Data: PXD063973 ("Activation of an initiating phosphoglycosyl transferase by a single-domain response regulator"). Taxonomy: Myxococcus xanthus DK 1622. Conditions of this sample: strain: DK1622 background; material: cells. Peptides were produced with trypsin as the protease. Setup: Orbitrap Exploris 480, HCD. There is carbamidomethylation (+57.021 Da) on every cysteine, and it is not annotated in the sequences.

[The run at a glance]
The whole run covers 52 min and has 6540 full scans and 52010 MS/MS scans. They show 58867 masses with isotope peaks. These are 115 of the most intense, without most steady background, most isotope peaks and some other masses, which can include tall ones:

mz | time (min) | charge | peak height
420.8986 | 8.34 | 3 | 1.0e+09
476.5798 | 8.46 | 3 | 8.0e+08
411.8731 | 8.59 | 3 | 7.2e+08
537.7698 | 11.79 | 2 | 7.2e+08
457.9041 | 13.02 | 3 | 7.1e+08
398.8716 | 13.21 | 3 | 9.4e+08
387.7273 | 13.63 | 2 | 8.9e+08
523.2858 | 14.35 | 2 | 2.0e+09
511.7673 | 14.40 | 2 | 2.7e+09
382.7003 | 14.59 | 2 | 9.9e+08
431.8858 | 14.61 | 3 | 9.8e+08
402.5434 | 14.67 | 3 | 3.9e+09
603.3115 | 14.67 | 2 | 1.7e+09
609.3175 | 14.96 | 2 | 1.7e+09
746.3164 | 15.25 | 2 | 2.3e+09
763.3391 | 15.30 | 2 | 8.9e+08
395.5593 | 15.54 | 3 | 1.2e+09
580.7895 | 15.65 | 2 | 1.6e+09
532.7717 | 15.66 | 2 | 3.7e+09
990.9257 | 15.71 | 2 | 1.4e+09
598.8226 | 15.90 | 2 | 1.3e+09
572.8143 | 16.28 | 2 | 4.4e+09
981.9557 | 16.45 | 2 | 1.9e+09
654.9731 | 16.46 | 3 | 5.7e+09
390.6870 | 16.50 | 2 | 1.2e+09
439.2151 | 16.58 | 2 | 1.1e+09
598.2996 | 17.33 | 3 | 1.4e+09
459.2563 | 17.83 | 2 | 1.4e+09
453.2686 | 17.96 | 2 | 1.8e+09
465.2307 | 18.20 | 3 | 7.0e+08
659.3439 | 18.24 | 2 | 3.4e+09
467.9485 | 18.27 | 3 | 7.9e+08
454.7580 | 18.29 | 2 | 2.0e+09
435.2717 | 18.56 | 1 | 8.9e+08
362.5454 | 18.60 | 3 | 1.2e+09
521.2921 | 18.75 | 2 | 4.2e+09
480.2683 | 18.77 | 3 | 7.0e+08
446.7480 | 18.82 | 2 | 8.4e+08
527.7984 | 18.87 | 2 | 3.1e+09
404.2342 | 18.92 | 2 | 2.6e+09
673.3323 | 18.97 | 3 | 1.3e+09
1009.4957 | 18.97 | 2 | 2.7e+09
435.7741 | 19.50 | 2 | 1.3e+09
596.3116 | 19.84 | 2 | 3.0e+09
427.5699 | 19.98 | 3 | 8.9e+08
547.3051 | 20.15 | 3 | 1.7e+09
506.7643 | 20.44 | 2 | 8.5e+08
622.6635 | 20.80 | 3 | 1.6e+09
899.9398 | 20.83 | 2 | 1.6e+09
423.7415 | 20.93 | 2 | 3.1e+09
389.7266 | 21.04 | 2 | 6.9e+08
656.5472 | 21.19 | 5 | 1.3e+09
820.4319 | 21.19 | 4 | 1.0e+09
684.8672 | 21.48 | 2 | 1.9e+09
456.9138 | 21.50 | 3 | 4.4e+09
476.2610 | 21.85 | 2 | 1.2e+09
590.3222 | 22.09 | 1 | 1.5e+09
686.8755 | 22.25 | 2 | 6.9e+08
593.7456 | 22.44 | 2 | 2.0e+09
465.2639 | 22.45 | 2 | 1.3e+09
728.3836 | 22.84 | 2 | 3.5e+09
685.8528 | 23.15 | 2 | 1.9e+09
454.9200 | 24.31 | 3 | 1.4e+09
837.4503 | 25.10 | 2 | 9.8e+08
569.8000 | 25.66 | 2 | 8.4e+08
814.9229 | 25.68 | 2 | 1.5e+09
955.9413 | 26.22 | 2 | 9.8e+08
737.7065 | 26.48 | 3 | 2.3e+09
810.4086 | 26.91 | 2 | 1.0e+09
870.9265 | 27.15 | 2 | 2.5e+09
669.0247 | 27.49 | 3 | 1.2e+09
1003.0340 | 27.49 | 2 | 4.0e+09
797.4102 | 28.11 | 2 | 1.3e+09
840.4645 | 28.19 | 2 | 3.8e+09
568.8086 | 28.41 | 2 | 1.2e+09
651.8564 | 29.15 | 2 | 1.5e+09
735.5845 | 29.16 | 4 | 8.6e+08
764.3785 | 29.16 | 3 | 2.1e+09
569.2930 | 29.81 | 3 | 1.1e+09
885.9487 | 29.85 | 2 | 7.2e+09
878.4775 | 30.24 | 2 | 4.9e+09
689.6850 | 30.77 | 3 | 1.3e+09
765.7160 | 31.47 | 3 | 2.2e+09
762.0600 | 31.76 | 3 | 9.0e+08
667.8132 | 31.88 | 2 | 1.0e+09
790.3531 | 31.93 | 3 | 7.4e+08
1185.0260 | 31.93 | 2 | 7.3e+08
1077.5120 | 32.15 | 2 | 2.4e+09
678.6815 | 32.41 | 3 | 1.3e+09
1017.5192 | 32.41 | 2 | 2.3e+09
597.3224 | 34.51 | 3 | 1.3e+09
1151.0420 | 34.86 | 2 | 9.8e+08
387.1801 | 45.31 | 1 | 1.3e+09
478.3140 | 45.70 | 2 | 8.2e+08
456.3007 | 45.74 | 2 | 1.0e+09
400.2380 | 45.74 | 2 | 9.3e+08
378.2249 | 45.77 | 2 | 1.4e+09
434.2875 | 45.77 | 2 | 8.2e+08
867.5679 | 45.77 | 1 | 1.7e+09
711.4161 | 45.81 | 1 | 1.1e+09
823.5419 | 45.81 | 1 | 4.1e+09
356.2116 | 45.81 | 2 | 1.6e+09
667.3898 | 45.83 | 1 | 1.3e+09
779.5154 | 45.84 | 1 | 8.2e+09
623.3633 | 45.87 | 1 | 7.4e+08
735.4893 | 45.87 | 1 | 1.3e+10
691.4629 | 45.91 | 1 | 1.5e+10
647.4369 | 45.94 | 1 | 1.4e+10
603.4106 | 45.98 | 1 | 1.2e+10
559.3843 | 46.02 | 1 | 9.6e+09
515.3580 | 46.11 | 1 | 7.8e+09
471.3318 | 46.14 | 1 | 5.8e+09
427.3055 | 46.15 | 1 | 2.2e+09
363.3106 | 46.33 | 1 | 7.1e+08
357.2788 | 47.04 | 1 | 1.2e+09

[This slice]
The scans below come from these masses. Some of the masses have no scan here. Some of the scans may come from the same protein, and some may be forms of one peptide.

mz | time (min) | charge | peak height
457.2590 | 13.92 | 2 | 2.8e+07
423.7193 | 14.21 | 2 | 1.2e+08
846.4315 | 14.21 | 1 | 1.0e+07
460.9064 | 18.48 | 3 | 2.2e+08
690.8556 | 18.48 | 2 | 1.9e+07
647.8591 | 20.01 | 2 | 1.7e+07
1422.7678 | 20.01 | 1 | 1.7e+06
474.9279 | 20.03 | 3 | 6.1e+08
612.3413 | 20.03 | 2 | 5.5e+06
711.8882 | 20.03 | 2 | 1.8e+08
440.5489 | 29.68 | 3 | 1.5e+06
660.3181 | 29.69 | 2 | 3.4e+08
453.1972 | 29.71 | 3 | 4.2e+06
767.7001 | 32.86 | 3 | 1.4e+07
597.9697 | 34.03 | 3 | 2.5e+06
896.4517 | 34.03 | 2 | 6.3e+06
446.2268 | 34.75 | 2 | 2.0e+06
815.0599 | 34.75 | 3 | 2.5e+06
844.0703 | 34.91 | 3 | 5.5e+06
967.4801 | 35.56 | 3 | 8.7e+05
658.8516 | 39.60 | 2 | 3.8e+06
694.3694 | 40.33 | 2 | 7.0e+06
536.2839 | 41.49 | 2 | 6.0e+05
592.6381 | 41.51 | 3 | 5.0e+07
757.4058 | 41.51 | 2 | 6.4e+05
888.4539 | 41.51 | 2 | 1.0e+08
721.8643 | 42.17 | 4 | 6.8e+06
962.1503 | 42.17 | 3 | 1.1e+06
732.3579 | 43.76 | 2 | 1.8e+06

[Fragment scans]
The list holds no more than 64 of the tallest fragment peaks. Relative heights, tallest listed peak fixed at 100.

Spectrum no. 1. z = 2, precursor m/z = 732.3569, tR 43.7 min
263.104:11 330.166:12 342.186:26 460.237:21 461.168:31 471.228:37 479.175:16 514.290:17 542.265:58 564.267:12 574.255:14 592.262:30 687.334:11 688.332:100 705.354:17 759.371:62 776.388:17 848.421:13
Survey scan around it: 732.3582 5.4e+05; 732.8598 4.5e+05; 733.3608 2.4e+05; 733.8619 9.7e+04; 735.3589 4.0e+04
Assignments:
460.237 → y4
688.332 → y6 +PM
759.371 → y7 +A
263.104 → b2 +DF
479.175 → b4 +SE
592.262 → b5 +L
705.354 → b6 +L
776.388 → b7 +A
461.168 → b4-18
574.255 → b5-18
687.334 → b6-18
564.267 → a5
330.166 → int(SEL)
342.186 → int(PML)
471.228 → int(PMLE)
542.265 → int(PMLEA)
Top candidate: DFSELLAPMLEAQ, 0.99

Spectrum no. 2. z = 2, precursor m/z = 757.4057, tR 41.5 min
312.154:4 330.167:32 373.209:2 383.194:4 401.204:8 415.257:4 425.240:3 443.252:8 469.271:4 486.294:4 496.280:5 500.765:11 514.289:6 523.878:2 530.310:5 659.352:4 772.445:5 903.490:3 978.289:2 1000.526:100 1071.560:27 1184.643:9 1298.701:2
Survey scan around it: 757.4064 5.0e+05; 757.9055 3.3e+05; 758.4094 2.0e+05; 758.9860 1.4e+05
Assignments:
530.310 → y5
659.352 → y6 +E
772.445 → y7 +L
903.490 → y8 +M
1000.526 → y9 +P
500.765 → y9(2+)
1071.560 → y10 +A
1184.643 → y11 +L
330.167 → b3 +SEL
443.252 → b4 +L
514.289 → b5 +A
312.154 → b3-18
425.240 → b4-18
496.280 → b5-18
415.257 → a4
486.294 → a5
Top candidate: SELLAPMLEAQGVR, 0.99

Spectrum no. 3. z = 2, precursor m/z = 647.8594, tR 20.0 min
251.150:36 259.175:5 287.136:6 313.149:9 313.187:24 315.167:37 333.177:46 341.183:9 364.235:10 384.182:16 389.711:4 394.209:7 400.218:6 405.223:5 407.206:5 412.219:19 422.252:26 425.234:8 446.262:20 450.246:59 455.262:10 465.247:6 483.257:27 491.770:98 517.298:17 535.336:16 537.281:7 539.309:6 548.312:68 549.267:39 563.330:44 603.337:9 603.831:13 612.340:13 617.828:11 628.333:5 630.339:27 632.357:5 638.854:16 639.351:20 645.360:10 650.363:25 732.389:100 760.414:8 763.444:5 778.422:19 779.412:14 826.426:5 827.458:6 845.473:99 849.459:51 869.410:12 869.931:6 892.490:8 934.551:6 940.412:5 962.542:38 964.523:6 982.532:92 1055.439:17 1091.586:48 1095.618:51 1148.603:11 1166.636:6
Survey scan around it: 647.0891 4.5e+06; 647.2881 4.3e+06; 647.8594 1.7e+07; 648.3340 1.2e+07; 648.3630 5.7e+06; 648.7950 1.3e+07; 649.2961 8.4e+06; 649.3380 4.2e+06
Assignments:
333.177 → y3 +EGK
446.262 → y4 +L
517.298 → y5 +A
645.360 → y6 +Q
732.389 → y7 +S
845.473 → y8 +L
982.532 → y9 +H
491.770 → y9(2+)
1095.618 → y10 +L
548.312 → y10(2+)
612.340 → y11(2+) +Q
313.187 → b3 +AQL
450.246 → b4 +H
563.330 → b5 +L
650.363 → b6 +S
778.422 → b7 +Q
389.711 → b7(2+)
849.459 → b8 +A
425.234 → b8(2+)
962.542 → b9 +L
1091.586 → b10 +E
1148.603 → b11 +G
315.167 → y3-18
628.333 → y6-17
827.458 → y8-18
964.523 → y9-18
483.257 → y9-17(2+)
539.309 → y10-18(2+)
603.337 → y11-18(2+)
603.831 → y11-17(2+)
632.357 → b6-18
760.414 → b7-18
422.252 → a4
535.336 → a5
934.551 → a9
638.854 → parent-18(2+)
639.351 → parent-17(2+)
251.150 → int(LH)
287.136 → int(SQA)
364.235 → int(LHL)
400.218 → int(LSQA)
Top candidate: AQLHLSQALEGK, 0.99

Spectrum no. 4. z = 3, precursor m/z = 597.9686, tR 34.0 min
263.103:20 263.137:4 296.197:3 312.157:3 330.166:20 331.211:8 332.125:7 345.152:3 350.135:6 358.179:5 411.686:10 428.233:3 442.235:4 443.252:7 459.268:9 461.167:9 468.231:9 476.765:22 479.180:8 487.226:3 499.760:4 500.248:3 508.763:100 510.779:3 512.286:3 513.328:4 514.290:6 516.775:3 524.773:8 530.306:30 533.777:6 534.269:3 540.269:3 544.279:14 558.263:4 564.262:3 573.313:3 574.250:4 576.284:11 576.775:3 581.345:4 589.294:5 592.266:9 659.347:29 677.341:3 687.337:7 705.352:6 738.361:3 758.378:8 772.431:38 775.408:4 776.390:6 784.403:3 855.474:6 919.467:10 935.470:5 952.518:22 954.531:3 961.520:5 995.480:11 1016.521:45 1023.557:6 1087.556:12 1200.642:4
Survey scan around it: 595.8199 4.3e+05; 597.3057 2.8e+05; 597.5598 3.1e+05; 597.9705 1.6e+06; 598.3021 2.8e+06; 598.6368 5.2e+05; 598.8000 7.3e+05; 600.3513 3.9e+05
Against scan 2, the neutral mass is about 278.09 Da heavier. Recurring here: scan 2's y5, y6 and y7.
Assignments:
331.211 → y3 +GVR
459.268 → y4 +Q
530.306 → y5 +A
659.347 → y6 +E
772.431 → y7 +L
919.467 → y8 +M(ox)
1016.521 → y9 +P
508.763 → y9(2+)
1087.556 → y10 +A
544.279 → y10(2+)
1200.642 → y11 +L
263.103 → b2 +DF
350.135 → b3 +S
479.180 → b4 +E
592.266 → b5 +L
705.352 → b6 +L
776.390 → b7 +A
855.474 → y8-64
952.518 → y9-64
476.765 → y9-64(2+)
499.760 → y9-18(2+)
500.248 → y9-17(2+)
1023.557 → y10-64
512.286 → y10-64(2+)
332.125 → b3-18
461.167 → b4-18
574.250 → b5-18
687.337 → b6-18
758.378 → b7-18
312.157 → int(SEL-18)
330.166 → int(SEL)
358.179 → int(PM(ox)L)
443.252 → int(SELL)
487.226 → int(PM(ox)LE)
558.263 → int(PM(ox)LEA)
Top candidate: DFSELLAPM(ox)LEAQGVR, 0.99

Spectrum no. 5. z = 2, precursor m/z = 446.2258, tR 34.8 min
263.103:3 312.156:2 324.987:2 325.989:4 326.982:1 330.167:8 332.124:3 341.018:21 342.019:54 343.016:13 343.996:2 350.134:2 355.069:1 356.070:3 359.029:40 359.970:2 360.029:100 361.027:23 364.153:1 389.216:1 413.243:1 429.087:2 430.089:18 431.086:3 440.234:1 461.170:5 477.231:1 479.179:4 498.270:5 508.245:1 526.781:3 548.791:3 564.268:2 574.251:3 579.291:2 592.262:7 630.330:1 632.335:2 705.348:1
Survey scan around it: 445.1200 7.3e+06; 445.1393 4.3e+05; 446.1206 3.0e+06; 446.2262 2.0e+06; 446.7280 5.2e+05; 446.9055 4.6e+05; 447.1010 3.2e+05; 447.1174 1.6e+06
Relative to scan 1, this peptide measures about 572.26 Da lighter. Shared peaks include scan 1's b2, b4, b5 and b6.
Assignments:
263.103 → b2 +DF
350.134 → b3 +S
479.179 → b4 +E
592.262 → b5 +L
705.348 → b6 +L
332.124 → b3-18
461.170 → b4-18
574.251 → b5-18
564.268 → a5
Top candidate: DFSELLAP, 0.75

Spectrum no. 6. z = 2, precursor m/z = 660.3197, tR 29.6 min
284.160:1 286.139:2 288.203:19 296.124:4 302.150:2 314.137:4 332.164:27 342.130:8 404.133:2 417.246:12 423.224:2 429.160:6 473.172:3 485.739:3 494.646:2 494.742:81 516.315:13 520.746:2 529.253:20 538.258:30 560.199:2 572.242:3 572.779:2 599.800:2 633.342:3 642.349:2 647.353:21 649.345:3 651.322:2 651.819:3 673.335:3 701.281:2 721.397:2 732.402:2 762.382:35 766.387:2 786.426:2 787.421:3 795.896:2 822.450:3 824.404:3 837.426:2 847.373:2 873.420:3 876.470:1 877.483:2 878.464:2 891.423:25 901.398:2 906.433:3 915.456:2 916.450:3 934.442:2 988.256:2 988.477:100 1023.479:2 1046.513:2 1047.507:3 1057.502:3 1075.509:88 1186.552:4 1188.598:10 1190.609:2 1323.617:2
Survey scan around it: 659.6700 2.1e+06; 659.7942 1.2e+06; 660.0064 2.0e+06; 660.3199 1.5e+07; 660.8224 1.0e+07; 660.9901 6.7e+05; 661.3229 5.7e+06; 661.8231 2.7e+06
Assignments:
288.203 → y2 +LR
417.246 → y3 +E
516.315 → y4 +V
647.353 → y5 +M
762.382 → y6 +D
891.423 → y7 +E
988.477 → y8 +P
494.742 → y8(2+)
1075.509 → y9 +S
538.258 → y9(2+)
1188.598 → y10 +L
332.164 → b3 +MLS
873.420 → y7-18
485.739 → y8-18(2+)
1057.502 → y9-18
529.253 → y9-18(2+)
651.322 → parent-18(2+)
296.124 → int(SPE-18)
314.137 → int(SPE)
342.130 → int(PED)
429.160 → int(SPED)
473.172 → int(PEDM)
572.242 → int(PEDMV)
701.281 → int(PEDMVE)
Top candidate: MLSPEDMVELR, 0.99

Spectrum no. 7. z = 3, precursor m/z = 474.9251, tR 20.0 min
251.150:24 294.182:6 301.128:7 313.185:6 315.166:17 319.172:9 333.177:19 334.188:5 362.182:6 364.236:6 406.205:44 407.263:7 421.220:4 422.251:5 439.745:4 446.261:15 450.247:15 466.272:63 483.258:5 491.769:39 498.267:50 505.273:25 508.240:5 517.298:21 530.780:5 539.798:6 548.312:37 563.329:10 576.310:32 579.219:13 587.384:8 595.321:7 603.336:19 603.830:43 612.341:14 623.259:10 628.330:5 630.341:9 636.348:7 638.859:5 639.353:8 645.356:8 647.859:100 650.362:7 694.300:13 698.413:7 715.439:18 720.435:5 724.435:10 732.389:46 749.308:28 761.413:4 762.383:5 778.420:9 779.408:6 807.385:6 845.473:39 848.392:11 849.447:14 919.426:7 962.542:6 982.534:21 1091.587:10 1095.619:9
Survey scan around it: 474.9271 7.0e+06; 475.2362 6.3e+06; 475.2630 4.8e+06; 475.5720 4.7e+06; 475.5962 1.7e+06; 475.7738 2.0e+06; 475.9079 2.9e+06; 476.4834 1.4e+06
Compared with scan 3, the neutral mass is about 128.05 Da heavier. The two peak together, so the shorter may have broken off the longer in the ion source. Recurring here: scan 3's y6, y7, y8, y9, y9(2+), y10, y10(2+) and y11(2+). Moved by the same mass: that scan's b6 to 778.420 (b8 here).
Assignments:
333.177 → y3 +EGK
446.261 → y4 +L
517.298 → y5 +A
645.356 → y6 +Q
732.389 → y7 +S
845.473 → y8 +L
982.534 → y9 +H
491.769 → y9(2+)
1095.619 → y10 +L
548.312 → y10(2+)
612.341 → y11(2+) +Q
647.859 → y12(2+) +A
778.420 → b8
315.166 → y3-18
628.330 → y6-17
483.258 → y9-17(2+)
539.798 → y10-17(2+)
603.336 → y11-18(2+)
603.830 → y11-17(2+)
638.859 → y12-18(2+)
251.150 → int(LH)
313.185 → int(AQL)
364.236 → int(LHL)
450.247 → int(AQLH)
Top candidate: GAAQLHLSQALEGK, 0.90
Probable co-eluting peptide: HYYDIGVAVSGSR/3 at m/z 475.24, with b2 301.128, y3 319.172, y4 406.205, y5 505.273, y6 576.310, b4 579.219, b7 848.392, b8 919.426

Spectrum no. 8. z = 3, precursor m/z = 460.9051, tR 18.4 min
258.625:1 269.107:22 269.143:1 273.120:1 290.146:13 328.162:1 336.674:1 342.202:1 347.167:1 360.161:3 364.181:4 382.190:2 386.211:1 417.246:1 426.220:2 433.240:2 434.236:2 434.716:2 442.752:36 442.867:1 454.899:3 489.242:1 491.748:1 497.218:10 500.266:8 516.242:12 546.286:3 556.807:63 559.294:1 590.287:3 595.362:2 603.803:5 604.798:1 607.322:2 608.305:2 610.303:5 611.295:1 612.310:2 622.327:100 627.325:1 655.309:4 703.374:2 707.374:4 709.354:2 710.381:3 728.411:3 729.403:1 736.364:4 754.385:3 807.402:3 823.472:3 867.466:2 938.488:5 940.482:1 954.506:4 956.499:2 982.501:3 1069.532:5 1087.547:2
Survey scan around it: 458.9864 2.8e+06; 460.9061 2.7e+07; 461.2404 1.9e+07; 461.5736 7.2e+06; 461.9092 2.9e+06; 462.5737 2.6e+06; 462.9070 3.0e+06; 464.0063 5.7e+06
Assignments:
290.146 → y2 +DR
516.242 → y4 +PE
258.625 → y4(2+)
336.674 → y5(2+) +R
386.211 → y6(2+) +V
442.752 → y7(2+) +L
500.266 → y8(2+) +D
556.807 → y9(2+) +L
622.327 → y10(2+) +M
269.107 → b2 +HM
382.190 → b3 +L
497.218 → b4 +D
610.303 → b5 +L
433.240 → b7(2+) +VR
546.286 → b9(2+) +PE
603.803 → b10(2+) +D
273.120 → y2-17
328.162 → y5-17(2+)
754.385 → y6-17
867.466 → y7-17
434.236 → y7-17(2+)
982.501 → y8-17
491.748 → y8-17(2+)
364.181 → b3-18
454.899 → parent-18(3+)
342.202 → int(LDL)
360.161 → int(MLD)
Top candidate: HMLDLVRPEDR, 0.99

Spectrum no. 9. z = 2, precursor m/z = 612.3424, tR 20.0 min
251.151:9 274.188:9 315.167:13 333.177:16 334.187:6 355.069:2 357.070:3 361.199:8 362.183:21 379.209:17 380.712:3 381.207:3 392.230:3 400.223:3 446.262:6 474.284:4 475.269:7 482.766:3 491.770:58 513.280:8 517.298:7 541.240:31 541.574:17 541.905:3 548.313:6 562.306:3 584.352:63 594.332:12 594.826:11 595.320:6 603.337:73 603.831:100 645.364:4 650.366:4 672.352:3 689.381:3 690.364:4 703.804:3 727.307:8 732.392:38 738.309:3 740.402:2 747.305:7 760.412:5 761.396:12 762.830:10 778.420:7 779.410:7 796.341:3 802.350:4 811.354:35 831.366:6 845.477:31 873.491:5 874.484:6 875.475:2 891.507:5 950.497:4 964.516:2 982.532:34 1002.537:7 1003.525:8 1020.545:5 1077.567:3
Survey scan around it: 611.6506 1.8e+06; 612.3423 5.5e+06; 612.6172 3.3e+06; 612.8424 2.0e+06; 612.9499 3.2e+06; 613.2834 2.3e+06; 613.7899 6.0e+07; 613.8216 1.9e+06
Relative to scan 3, the neutral mass is about 71.03 Da lighter. The two peak together, so the shorter may have broken off the longer in the ion source. Shared peaks include that scan's y4, y5, y6, y7, y8, y9, y9(2+) and y10(2+). Moved by the same mass: that scan's b4 to 379.209 (b3 here), b8 to 778.420 (b7 here), b9 to 891.507 (b8 here), b10 to 1020.545 (b9 here), b11 to 1077.567 (b10 here).
Assignments:
333.177 → y3 +EGK
446.262 → y4 +L
517.298 → y5 +A
645.364 → y6 +Q
732.392 → y7 +S
845.477 → y8 +L
982.532 → y9 +H
491.770 → y9(2+)
548.313 → y10(2+) +L
379.209 → b3 +QLH
778.420 → b7
891.507 → b8 +L
1020.545 → b9 +E
1077.567 → b10 +G
315.167 → y3-18
964.516 → y9-18
482.766 → y9-18(2+)
361.199 → b3-18
362.183 → b3-17
474.284 → b4-18
475.269 → b4-17
690.364 → b6-17
760.412 → b7-18
761.396 → b7-17
380.712 → b7-18(2+)
873.491 → b8-18
874.484 → b8-17
1002.537 → b9-18
1003.525 → b9-17
603.337 → parent-18(2+)
603.831 → parent-17(2+)
251.151 → int(LH)
Top candidate: QLHLSQALEGK, 0.99

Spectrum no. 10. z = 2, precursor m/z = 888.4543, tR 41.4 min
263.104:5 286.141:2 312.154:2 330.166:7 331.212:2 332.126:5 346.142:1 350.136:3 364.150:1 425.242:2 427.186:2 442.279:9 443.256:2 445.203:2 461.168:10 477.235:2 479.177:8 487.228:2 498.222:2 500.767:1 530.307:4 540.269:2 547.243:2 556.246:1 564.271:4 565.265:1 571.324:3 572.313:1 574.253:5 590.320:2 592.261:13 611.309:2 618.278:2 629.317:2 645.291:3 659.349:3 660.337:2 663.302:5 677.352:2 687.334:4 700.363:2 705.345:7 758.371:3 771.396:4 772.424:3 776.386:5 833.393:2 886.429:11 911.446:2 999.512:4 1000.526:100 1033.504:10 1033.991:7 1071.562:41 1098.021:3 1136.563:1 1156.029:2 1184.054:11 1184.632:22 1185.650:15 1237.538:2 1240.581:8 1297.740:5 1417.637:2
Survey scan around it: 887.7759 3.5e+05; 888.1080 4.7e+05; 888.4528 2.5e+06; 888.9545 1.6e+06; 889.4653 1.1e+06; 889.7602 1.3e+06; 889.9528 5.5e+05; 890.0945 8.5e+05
Relative to scan 4, the neutral mass is about 15.99 Da lighter. The peaks in common include that scan's b4, b5, b6, b7, y3, y5, y6 and y7. Moved by the same mass, divided by the ion's charge: that scan's y9 to 1000.526, y9(2+) to 500.767, y10 to 1071.562, y11 to 1184.632.
Assignments:
331.212 → y3 +GVR
530.307 → y5 +AQ
659.349 → y6 +E
772.424 → y7 +L
1000.526 → y9 +PM
500.767 → y9(2+)
1071.562 → y10 +A
1184.632 → y11 +L
1297.740 → y12 +L
263.104 → b2 +DF
350.136 → b3 +S
479.177 → b4 +E
592.261 → b5 +L
705.345 → b6 +L
776.386 → b7 +A
332.126 → b3-18
461.168 → b4-18
574.253 → b5-18
687.334 → b6-18
758.371 → b7-18
564.271 → a5
677.352 → a6
312.154 → int(SEL-18)
330.166 → int(SEL)
346.142 → int(FSE-18)
364.150 → int(FSE)
477.235 → int(FSEL)
Top candidate: DFSELLAPMLEAQGVR, 0.99

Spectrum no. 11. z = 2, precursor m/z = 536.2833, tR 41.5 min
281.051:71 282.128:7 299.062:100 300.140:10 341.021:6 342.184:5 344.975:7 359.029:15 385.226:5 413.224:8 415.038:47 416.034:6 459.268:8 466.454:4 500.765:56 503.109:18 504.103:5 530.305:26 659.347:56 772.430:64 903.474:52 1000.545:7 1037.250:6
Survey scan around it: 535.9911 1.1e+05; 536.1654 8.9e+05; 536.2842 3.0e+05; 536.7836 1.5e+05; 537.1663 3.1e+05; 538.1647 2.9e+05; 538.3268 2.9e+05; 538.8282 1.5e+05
Relative to scan 2, the neutral mass is about 442.24 Da lighter. The two peak together, so the shorter may have broken off the longer in the ion source. Shared peaks include that scan's y5, y6, y7, y8 and y9(2+).
Assignments:
459.268 → y4
530.305 → y5 +A
659.347 → y6 +E
772.430 → y7 +L
903.474 → y8 +M
500.765 → y9(2+) +P
300.140 → b3 +APM
413.224 → b4 +L
282.128 → b3-18
385.226 → a4
342.184 → int(PML)
Top candidate: APMLEAQGVR, 0.99

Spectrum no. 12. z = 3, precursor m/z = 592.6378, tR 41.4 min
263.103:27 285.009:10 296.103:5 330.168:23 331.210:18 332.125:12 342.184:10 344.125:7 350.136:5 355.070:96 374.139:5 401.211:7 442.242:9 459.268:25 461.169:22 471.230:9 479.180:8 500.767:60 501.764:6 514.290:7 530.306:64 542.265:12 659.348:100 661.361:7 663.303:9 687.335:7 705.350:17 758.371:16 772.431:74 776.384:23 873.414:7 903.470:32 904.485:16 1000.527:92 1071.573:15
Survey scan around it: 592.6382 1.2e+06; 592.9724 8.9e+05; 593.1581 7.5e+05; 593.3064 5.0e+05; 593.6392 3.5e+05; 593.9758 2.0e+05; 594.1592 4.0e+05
Same neutral mass as scan 10, at another charge and at about the same time. Recurring here: that scan's b7, y3, y5, y6, y7, y9, y9(2+) and y10.
Assignments:
331.210 → y3 +GVR
459.268 → y4 +Q
530.306 → y5 +A
659.348 → y6 +E
772.431 → y7 +L
903.470 → y8 +M
1000.527 → y9 +P
500.767 → y9(2+)
1071.573 → y10 +A
263.103 → b2 +DF
350.136 → b3 +S
479.180 → b4 +E
705.350 → b6 +LL
776.384 → b7 +A
442.242 → y4-17
332.125 → b3-18
461.169 → b4-18
687.335 → b6-18
758.371 → b7-18
330.168 → int(SEL)
342.184 → int(PML)
471.230 → int(PMLE)
542.265 → int(PMLEA)
Top candidate: DFSELLAPMLEAQGVR, 0.99

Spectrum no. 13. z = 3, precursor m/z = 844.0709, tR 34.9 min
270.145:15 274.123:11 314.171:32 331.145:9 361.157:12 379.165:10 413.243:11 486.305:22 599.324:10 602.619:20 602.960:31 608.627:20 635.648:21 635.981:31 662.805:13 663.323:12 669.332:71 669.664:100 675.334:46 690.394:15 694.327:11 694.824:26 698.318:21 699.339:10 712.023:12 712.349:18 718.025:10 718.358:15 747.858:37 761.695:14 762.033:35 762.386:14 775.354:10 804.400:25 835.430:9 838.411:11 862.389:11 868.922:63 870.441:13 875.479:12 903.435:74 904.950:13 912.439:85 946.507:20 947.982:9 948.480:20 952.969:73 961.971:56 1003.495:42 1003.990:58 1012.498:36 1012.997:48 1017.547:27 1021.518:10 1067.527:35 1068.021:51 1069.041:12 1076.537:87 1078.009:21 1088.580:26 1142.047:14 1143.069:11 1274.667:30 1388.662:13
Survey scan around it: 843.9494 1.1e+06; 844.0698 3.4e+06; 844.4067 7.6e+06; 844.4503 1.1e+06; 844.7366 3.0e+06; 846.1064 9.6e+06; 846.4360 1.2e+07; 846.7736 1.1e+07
Assignments:
379.165 → y4
662.805 → b12(2+)
698.318 → b13(2+) +A
747.858 → b14(2+) +V
804.400 → b15(2+) +L
868.922 → b16(2+) +E
912.439 → b17(2+) +S
961.971 → b18(2+) +V
1012.498 → b19(2+) +T
1142.047 → b21(2+) +QM
361.157 → y4-18
903.435 → b17-18(2+)
952.969 → b18-18(2+)
1003.495 → b19-18(2+)
1003.990 → b19-17(2+)
1067.527 → b20-18(2+)
1068.021 → b20-17(2+)
274.123 → int(MAA)
314.171 → int(VDV)
331.145 → int(QMA)
413.243 → int(AVLE)
1012.997 → b19(2+) M+1
Top candidate: VEDGKEESVDVHAVLESVTQMAAS, 0.90

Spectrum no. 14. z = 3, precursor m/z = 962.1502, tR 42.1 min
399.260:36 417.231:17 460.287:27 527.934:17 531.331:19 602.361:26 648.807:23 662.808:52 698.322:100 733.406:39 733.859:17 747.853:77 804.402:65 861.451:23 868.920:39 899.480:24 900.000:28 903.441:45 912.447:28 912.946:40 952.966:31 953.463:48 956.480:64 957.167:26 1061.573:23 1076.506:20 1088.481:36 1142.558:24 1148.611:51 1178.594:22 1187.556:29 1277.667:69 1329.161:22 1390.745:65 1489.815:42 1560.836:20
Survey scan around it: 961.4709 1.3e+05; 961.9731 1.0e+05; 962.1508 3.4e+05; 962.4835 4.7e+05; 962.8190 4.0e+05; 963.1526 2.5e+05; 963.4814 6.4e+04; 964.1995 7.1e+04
Against scan 13, this peptide measures about 354.24 Da heavier. Recurring here: scan 13's b12(2+), b13(2+), b14(2+), b15(2+), b16(2+) and b17(2+). Shifted by that mass: that scan's y4 to 733.406 (y7 here).
Assignments:
460.287 → y4
531.331 → y5 +A
602.361 → y6 +A
733.406 → y7 +M
861.451 → y8 +Q
1061.573 → y10 +VT
1148.611 → y11 +S
1277.667 → y12 +E
1390.745 → y13 +L
1489.815 → y14 +V
1560.836 → y15 +A
1178.594 → y22(2+)
1088.481 → b10
1187.556 → b11 +V
662.808 → b12(2+) +H
698.322 → b13(2+) +A
747.853 → b14(2+) +V
804.402 → b15(2+) +L
868.920 → b16(2+) +E
912.447 → b17(2+) +S
1076.506 → b20(2+) +VTQ
903.441 → b17-18(2+)
952.966 → b18-18(2+)
953.463 → b18-17(2+)
956.480 → parent-17(3+)
912.946 → b17(2+) M+1
Top candidate: VEDGKEESVDVHAVLESVTQMAASVVR, 0.99

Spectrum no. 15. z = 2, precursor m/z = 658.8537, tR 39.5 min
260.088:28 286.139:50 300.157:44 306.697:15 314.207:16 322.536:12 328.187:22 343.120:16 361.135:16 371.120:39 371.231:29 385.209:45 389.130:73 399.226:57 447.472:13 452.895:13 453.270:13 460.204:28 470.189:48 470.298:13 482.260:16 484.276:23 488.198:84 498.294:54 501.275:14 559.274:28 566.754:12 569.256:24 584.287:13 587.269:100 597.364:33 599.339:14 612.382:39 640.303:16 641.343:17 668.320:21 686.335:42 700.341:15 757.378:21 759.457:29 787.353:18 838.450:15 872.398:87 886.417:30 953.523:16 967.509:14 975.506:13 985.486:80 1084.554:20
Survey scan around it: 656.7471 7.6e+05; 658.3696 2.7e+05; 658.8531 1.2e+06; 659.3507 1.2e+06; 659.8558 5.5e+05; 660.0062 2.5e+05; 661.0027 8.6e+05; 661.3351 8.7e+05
Assignments:
260.088 → b3 +SDG
389.130 → b4 +E
488.198 → b5 +V
587.269 → b6 +V
686.335 → b7 +V
757.378 → b8 +A
872.398 → b9 +D
985.486 → b10 +L
1084.554 → b11 +V
314.207 → y3-18
371.120 → b4-18
470.189 → b5-18
569.256 → b6-18
668.320 → b7-18
361.135 → a4
460.204 → a5
559.274 → a6
286.139 → int(GEV)
300.157 → int(ADL)
328.187 → int(EVV)
385.209 → int(GEVV)
399.226 → int(VADL)
Top candidate: SDGEVVVADLVTL, 0.99

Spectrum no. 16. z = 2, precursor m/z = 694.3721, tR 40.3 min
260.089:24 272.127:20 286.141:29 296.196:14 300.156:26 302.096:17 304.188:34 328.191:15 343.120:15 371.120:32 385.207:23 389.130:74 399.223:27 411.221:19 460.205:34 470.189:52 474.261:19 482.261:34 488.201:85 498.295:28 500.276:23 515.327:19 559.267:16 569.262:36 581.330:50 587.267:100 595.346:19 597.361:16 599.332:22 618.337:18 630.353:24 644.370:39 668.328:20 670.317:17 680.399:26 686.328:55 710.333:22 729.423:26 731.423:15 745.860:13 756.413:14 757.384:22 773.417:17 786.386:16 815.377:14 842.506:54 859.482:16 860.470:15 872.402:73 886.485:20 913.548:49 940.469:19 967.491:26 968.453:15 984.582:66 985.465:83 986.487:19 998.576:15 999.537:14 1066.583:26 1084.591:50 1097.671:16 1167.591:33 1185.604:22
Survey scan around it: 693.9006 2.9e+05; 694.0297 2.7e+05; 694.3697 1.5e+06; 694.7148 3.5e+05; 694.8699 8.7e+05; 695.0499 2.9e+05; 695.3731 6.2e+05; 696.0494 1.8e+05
Relative to scan 15, the neutral mass is about 71.04 Da heavier. The peaks in common include scan 15's b3, b4, b5, b6, b7, b8 and b9.
Assignments:
304.188 → y3 +TLA
260.089 → b3 +SDG
389.130 → b4 +E
488.201 → b5 +V
587.267 → b6 +V
686.328 → b7 +V
757.384 → b8 +A
872.402 → b9 +D
1185.604 → b12 +LVT
371.120 → b4-18
470.189 → b5-18
569.262 → b6-18
668.328 → b7-18
967.491 → b10-18
1167.591 → b12-18
460.205 → a5
286.141 → int(GEV)
300.156 → int(ADL)
385.207 → int(GEVV)
399.223 → int(VADL)
Top candidate: SDGEVVVADLVTLA, 0.99

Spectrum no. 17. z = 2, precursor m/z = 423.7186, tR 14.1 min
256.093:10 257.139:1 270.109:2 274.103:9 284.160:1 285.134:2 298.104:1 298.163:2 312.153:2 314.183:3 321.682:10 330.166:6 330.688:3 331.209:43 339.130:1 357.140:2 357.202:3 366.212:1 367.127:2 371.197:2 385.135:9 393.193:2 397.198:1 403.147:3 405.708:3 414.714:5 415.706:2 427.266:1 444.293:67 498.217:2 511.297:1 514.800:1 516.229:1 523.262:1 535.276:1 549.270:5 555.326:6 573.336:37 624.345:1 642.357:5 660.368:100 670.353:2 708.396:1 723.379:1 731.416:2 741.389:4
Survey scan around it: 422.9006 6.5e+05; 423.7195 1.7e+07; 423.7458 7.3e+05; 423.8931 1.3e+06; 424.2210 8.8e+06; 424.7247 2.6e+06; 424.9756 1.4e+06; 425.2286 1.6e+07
Assignments:
331.209 → y3 +VGR
444.293 → y4 +L
573.336 → y5 +E
660.368 → y6 +S
330.688 → y6(2+)
274.103 → b3 +DAS
403.147 → b4 +E
516.229 → b5 +L
314.183 → y3-17
427.266 → y4-17
555.326 → y5-18
642.357 → y6-18
321.682 → y6-18(2+)
357.202 → y7-18(2+)
256.093 → b3-18
385.135 → b4-18
498.217 → b5-18
414.714 → parent-18(2+)
312.153 → int(SEL-18)
330.166 → int(SEL)
Top candidate: DASELVGR, 0.99

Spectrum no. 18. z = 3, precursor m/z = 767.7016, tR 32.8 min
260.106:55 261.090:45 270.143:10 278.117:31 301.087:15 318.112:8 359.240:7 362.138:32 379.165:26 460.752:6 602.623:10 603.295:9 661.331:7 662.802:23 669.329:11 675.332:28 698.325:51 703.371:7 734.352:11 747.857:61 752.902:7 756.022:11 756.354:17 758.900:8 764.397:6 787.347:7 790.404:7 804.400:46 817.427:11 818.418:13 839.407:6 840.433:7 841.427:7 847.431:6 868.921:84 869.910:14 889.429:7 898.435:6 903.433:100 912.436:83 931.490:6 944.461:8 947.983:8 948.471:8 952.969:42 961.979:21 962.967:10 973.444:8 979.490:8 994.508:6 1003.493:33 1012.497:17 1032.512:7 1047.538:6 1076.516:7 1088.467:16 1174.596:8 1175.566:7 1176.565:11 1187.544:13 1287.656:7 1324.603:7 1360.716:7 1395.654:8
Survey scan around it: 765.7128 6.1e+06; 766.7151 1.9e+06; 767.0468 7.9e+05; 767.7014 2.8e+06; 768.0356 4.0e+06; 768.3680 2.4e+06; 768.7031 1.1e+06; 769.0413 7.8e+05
Against scan 13, this peptide measures about 229.11 Da lighter. The peaks in common include that scan's b12(2+), b13(2+), b14(2+), b15(2+), b16(2+), b17(2+), b18(2+) and b19(2+).
Assignments:
278.117 → y2 +QM
379.165 → y3 +T
979.490 → y18(2+)
787.347 → b7
973.444 → b9 +SV
1088.467 → b10 +D
1187.544 → b11 +V
1324.603 → b12 +H
662.802 → b12(2+)
698.325 → b13(2+) +A
747.857 → b14(2+) +V
804.400 → b15(2+) +L
868.921 → b16(2+) +E
912.436 → b17(2+) +S
961.979 → b18(2+) +V
1012.497 → b19(2+) +T
1076.516 → b20(2+) +Q
260.106 → y2-18
261.090 → y2-17
362.138 → y3-17
889.429 → y8-17
903.433 → b17-18(2+)
952.969 → b18-18(2+)
1003.493 → b19-18(2+)
Top candidate: VEDGKEESVDVHAVLESVTQM, 0.99

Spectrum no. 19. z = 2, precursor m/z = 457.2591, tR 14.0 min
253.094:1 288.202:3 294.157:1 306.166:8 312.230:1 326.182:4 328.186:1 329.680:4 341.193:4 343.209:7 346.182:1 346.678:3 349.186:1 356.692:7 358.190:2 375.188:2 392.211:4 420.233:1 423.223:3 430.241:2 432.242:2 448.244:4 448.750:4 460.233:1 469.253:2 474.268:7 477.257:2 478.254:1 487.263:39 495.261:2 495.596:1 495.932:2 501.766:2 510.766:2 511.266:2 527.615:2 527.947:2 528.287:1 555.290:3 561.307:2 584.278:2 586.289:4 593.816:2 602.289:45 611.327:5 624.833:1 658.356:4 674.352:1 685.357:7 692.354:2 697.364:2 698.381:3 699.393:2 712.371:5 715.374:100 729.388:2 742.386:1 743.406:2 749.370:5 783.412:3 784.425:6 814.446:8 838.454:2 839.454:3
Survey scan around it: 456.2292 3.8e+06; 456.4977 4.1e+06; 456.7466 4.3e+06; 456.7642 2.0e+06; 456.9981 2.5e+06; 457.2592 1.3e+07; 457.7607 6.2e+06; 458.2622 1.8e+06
Assignments:
343.209 → y3 +PAR
430.241 → y4 +S
487.263 → y5 +G
602.289 → y6 +D
715.374 → y7 +L
358.190 → y7(2+)
814.446 → y8 +V
312.230 → b3 +VVL
326.182 → y3-17
469.253 → y5-18
584.278 → y6-18
697.364 → y7-18
349.186 → y7-18(2+)
448.750 → parent-17(2+)
328.186 → int(VLD)
Top candidate: VVLDGSPAR, 0.99

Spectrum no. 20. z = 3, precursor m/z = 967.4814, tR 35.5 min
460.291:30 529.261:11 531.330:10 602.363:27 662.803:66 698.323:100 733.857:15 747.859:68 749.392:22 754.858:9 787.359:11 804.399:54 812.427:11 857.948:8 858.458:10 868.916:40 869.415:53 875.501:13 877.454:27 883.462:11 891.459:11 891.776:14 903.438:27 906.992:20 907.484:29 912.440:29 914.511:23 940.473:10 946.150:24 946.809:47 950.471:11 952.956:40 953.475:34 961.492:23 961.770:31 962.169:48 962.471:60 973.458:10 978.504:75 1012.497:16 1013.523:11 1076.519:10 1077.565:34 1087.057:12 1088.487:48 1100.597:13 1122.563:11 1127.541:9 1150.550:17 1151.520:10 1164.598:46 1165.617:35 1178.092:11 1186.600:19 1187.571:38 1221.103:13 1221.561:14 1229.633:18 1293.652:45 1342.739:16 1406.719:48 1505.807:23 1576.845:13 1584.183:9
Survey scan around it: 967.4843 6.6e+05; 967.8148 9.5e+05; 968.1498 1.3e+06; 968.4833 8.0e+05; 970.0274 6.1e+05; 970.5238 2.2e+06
Compared with scan 14, this peptide measures about 15.99 Da heavier. Shared peaks include that scan's b14(2+), b15(2+), b16(2+), b17(2+), b20(2+), y4, y5 and y6. Moved by the same mass: scan 14's y7 to 749.392, y8 to 877.454, y10 to 1077.565, y11 to 1164.598, y12 to 1293.652.
Assignments:
460.291 → y4
531.330 → y5 +A
602.363 → y6 +A
749.392 → y7 +M(ox)
877.454 → y8 +Q
978.504 → y9 +T
1077.565 → y10 +V
1164.598 → y11 +S
1293.652 → y12 +E
1406.719 → y13 +L
1505.807 → y14 +V
1576.845 → y15 +A
906.992 → y17(2+) +VH
1186.600 → y22(2+)
529.261 → b5
787.359 → b7 +EE
973.458 → b9 +SV
1088.487 → b10 +D
662.803 → b12(2+) +VH
698.323 → b13(2+) +A
747.859 → b14(2+) +V
804.399 → b15(2+) +L
868.916 → b16(2+) +E
912.440 → b17(2+) +S
1012.497 → b19(2+) +VT
1076.519 → b20(2+) +Q
914.511 → y9-64
1342.739 → y13-64
1178.092 → y22-17(2+)
903.438 → b17-18(2+)
952.956 → b18-18(2+)
953.475 → b18-17(2+)
946.150 → parent-64(3+)
961.492 → parent-18(3+)
869.415 → b16(2+) M+1
Top candidate: VEDGKEESVDVHAVLESVTQM(ox)AASVVR, 0.99

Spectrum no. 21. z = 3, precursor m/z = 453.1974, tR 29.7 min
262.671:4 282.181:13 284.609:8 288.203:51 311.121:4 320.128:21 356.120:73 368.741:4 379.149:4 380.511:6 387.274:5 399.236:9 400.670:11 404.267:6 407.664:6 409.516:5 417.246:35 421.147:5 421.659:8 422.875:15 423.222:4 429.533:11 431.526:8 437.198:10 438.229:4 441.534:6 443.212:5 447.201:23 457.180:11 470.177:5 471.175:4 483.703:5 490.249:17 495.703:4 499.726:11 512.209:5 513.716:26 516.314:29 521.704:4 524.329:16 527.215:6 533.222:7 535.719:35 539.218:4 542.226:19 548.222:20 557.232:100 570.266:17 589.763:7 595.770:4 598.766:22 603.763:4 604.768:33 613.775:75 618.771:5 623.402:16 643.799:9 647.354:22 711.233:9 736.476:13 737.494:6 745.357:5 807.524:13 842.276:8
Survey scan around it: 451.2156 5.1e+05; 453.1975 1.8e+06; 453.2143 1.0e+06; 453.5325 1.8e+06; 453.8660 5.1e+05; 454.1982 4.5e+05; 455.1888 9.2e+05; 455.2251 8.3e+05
Relative to scan 6, this peptide measures about 37.95 Da heavier. Shared peaks include scan 6's y2, y3, y4 and y5. Moved by the same mass, divided by the ion's charge: that scan's y8(2+) to 513.716, y9(2+) to 557.232.
Assignments:
288.203 → y2 +LR
417.246 → y3 +E
516.314 → y4 +V
647.354 → y5 +M
400.670 → y6(2+) +D(ca)
513.716 → y8(2+) +PE
557.232 → y9(2+) +S
613.775 → y10(2+) +L
409.516 → y10(3+)
711.233 → b6
842.276 → b7 +M
399.236 → y3-18
548.222 → y9-18(2+)
604.768 → y10-18(2+)
Top candidate: MLSPEDMVELR with a calcium ion in place of two protons (+37.947 Da) (unlocalised), 0.90

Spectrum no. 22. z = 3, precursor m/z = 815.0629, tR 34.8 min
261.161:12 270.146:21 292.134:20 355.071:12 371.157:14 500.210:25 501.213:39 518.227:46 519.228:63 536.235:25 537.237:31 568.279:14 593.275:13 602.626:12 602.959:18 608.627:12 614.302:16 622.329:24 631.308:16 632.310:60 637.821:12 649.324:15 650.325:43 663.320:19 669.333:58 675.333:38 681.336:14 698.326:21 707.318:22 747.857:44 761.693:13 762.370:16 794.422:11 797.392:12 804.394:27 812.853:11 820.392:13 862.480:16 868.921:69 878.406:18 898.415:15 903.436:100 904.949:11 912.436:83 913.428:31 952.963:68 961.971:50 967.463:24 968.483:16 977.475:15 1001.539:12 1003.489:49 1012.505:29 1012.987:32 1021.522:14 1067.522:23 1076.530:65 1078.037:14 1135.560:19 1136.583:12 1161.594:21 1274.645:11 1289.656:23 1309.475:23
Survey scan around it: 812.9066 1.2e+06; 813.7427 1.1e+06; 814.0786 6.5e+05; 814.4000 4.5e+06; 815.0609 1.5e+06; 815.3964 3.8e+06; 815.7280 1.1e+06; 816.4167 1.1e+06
Relative to scan 13, this peptide measures about 87.02 Da lighter. Shared peaks include that scan's b13(2+), b14(2+), b15(2+), b16(2+), b17(2+), b18(2+) and b19(2+). Moved by the same mass: that scan's y4 to 292.134 (y3 here).
Assignments:
292.134 → y3 +MAA
698.326 → b13(2+)
747.857 → b14(2+) +V
804.394 → b15(2+) +L
868.921 → b16(2+) +E
912.436 → b17(2+) +S
961.971 → b18(2+) +V
1012.505 → b19(2+) +T
1076.530 → b20(2+) +Q
820.392 → y16-17(2+)
1012.987 → y19-18(2+)
536.235 → b10-17(2+)
903.436 → b17-18(2+)
952.963 → b18-18(2+)
1003.489 → b19-18(2+)
1067.522 → b20-18(2+)
Top candidate: VEDGKEESVDVHAVLESVTQMAA, 0.90

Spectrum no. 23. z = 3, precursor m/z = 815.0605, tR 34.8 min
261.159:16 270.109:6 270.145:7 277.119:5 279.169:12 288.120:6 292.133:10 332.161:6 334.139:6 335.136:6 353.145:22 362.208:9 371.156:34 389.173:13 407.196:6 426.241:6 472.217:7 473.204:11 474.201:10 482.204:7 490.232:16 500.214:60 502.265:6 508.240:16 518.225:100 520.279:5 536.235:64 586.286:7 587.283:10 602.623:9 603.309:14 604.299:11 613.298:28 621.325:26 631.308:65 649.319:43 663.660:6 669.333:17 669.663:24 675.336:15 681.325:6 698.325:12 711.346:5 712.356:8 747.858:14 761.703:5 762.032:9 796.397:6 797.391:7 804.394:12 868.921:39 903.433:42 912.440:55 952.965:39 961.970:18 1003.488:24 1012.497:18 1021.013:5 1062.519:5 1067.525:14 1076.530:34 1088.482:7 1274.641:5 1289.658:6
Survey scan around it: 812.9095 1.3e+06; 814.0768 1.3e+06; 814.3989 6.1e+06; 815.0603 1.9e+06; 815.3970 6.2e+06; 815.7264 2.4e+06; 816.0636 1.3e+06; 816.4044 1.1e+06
The same precursor as scan 22 and at about the same time. The peaks in common include scan 22's b14(2+), b15(2+), b16(2+), b17(2+), b18(2+), b19(2+), b20(2+) and y3.
Assignments:
292.133 → y3 +MAA
1088.482 → b10
698.325 → b13(2+) +VHA
747.858 → b14(2+) +V
804.394 → b15(2+) +L
868.921 → b16(2+) +E
912.440 → b17(2+) +S
961.970 → b18(2+) +V
1012.497 → b19(2+) +T
1076.530 → b20(2+) +Q
536.235 → b10-17(2+)
903.433 → b17-18(2+)
952.965 → b18-18(2+)
1003.488 → b19-18(2+)
1067.525 → b20-18(2+)
Top candidate: VEDGKEESVDVHAVLESVTQMAA, 0.90

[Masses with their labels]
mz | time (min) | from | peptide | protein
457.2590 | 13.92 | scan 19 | VVLDGSPAR | histidine kinase (Q1DEP3)
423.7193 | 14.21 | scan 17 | DASELVGR | histidine kinase (Q1DEP3)
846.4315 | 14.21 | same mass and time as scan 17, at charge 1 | DASELVGR | histidine kinase (Q1DEP3)
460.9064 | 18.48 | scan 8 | HMLDLVRPEDR | histidine kinase (Q1DEP3)
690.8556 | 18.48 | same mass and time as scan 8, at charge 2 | HMLDLVRPEDR | histidine kinase (Q1DEP3)
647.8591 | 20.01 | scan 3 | AQLHLSQALEGK | histidine kinase (Q1DEP3)
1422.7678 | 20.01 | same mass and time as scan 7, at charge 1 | GAAQLHLSQALEGK | histidine kinase (Q1DEP3)
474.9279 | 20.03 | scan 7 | GAAQLHLSQALEGK | histidine kinase (Q1DEP3)
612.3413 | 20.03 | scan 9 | QLHLSQALEGK | histidine kinase (Q1DEP3)
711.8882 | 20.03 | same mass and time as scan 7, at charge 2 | GAAQLHLSQALEGK | histidine kinase (Q1DEP3)
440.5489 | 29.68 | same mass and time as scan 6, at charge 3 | MLSPEDMVELR | histidine kinase (Q1DEP3)
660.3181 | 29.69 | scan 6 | MLSPEDMVELR | histidine kinase (Q1DEP3)
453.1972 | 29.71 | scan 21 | MLSPEDMVELR and a calcium ion in place of two protons (+37.947 Da), position not fixed by the fragments | histidine kinase (Q1DEP3)
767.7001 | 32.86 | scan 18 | VEDGKEESVDVHAVLESVTQM | histidine kinase (Q1DEP3)
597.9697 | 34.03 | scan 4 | DFSELLAPM(ox)LEAQGVR | histidine kinase (Q1DEP3)
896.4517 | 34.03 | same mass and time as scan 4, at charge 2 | DFSELLAPM(ox)LEAQGVR | histidine kinase (Q1DEP3)
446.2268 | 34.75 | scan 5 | DFSELLAP (uncertain) | histidine kinase (Q1DEP3), if the peptide is right
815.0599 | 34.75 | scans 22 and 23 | VEDGKEESVDVHAVLESVTQMAA | histidine kinase (Q1DEP3)
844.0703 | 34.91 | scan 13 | VEDGKEESVDVHAVLESVTQMAAS | histidine kinase (Q1DEP3)
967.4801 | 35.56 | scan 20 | VEDGKEESVDVHAVLESVTQM(ox)AASVVR | histidine kinase (Q1DEP3)
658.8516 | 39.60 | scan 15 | SDGEVVVADLVTL | histidine kinase (Q1DEP3)
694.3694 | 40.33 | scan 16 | SDGEVVVADLVTLA | histidine kinase (Q1DEP3)
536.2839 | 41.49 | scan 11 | APMLEAQGVR | histidine kinase (Q1DEP3)
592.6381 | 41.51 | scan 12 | DFSELLAPMLEAQGVR | histidine kinase (Q1DEP3)
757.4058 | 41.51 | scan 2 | SELLAPMLEAQGVR | histidine kinase (Q1DEP3)
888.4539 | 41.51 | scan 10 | DFSELLAPMLEAQGVR | histidine kinase (Q1DEP3)
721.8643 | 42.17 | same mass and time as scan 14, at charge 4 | VEDGKEESVDVHAVLESVTQMAASVVR | histidine kinase (Q1DEP3)
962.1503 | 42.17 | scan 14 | VEDGKEESVDVHAVLESVTQMAASVVR | histidine kinase (Q1DEP3)
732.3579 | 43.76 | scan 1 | DFSELLAPMLEAQ | histidine kinase (Q1DEP3)

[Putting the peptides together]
- Scans 1, 2, 3, 4, 6, 7, 8, 9, 10, 11, 12, 13, 14, 15, 16, 17, 18, 19, 20, 21, 22 and 23: 17 peptides of histidine kinase (MXAN_0612, Q1DEP3). These scans cover residues 272-287, 392-424, 437-459, 521-531 and 557-583 of its 723 residues. Scan 5 may belong here too.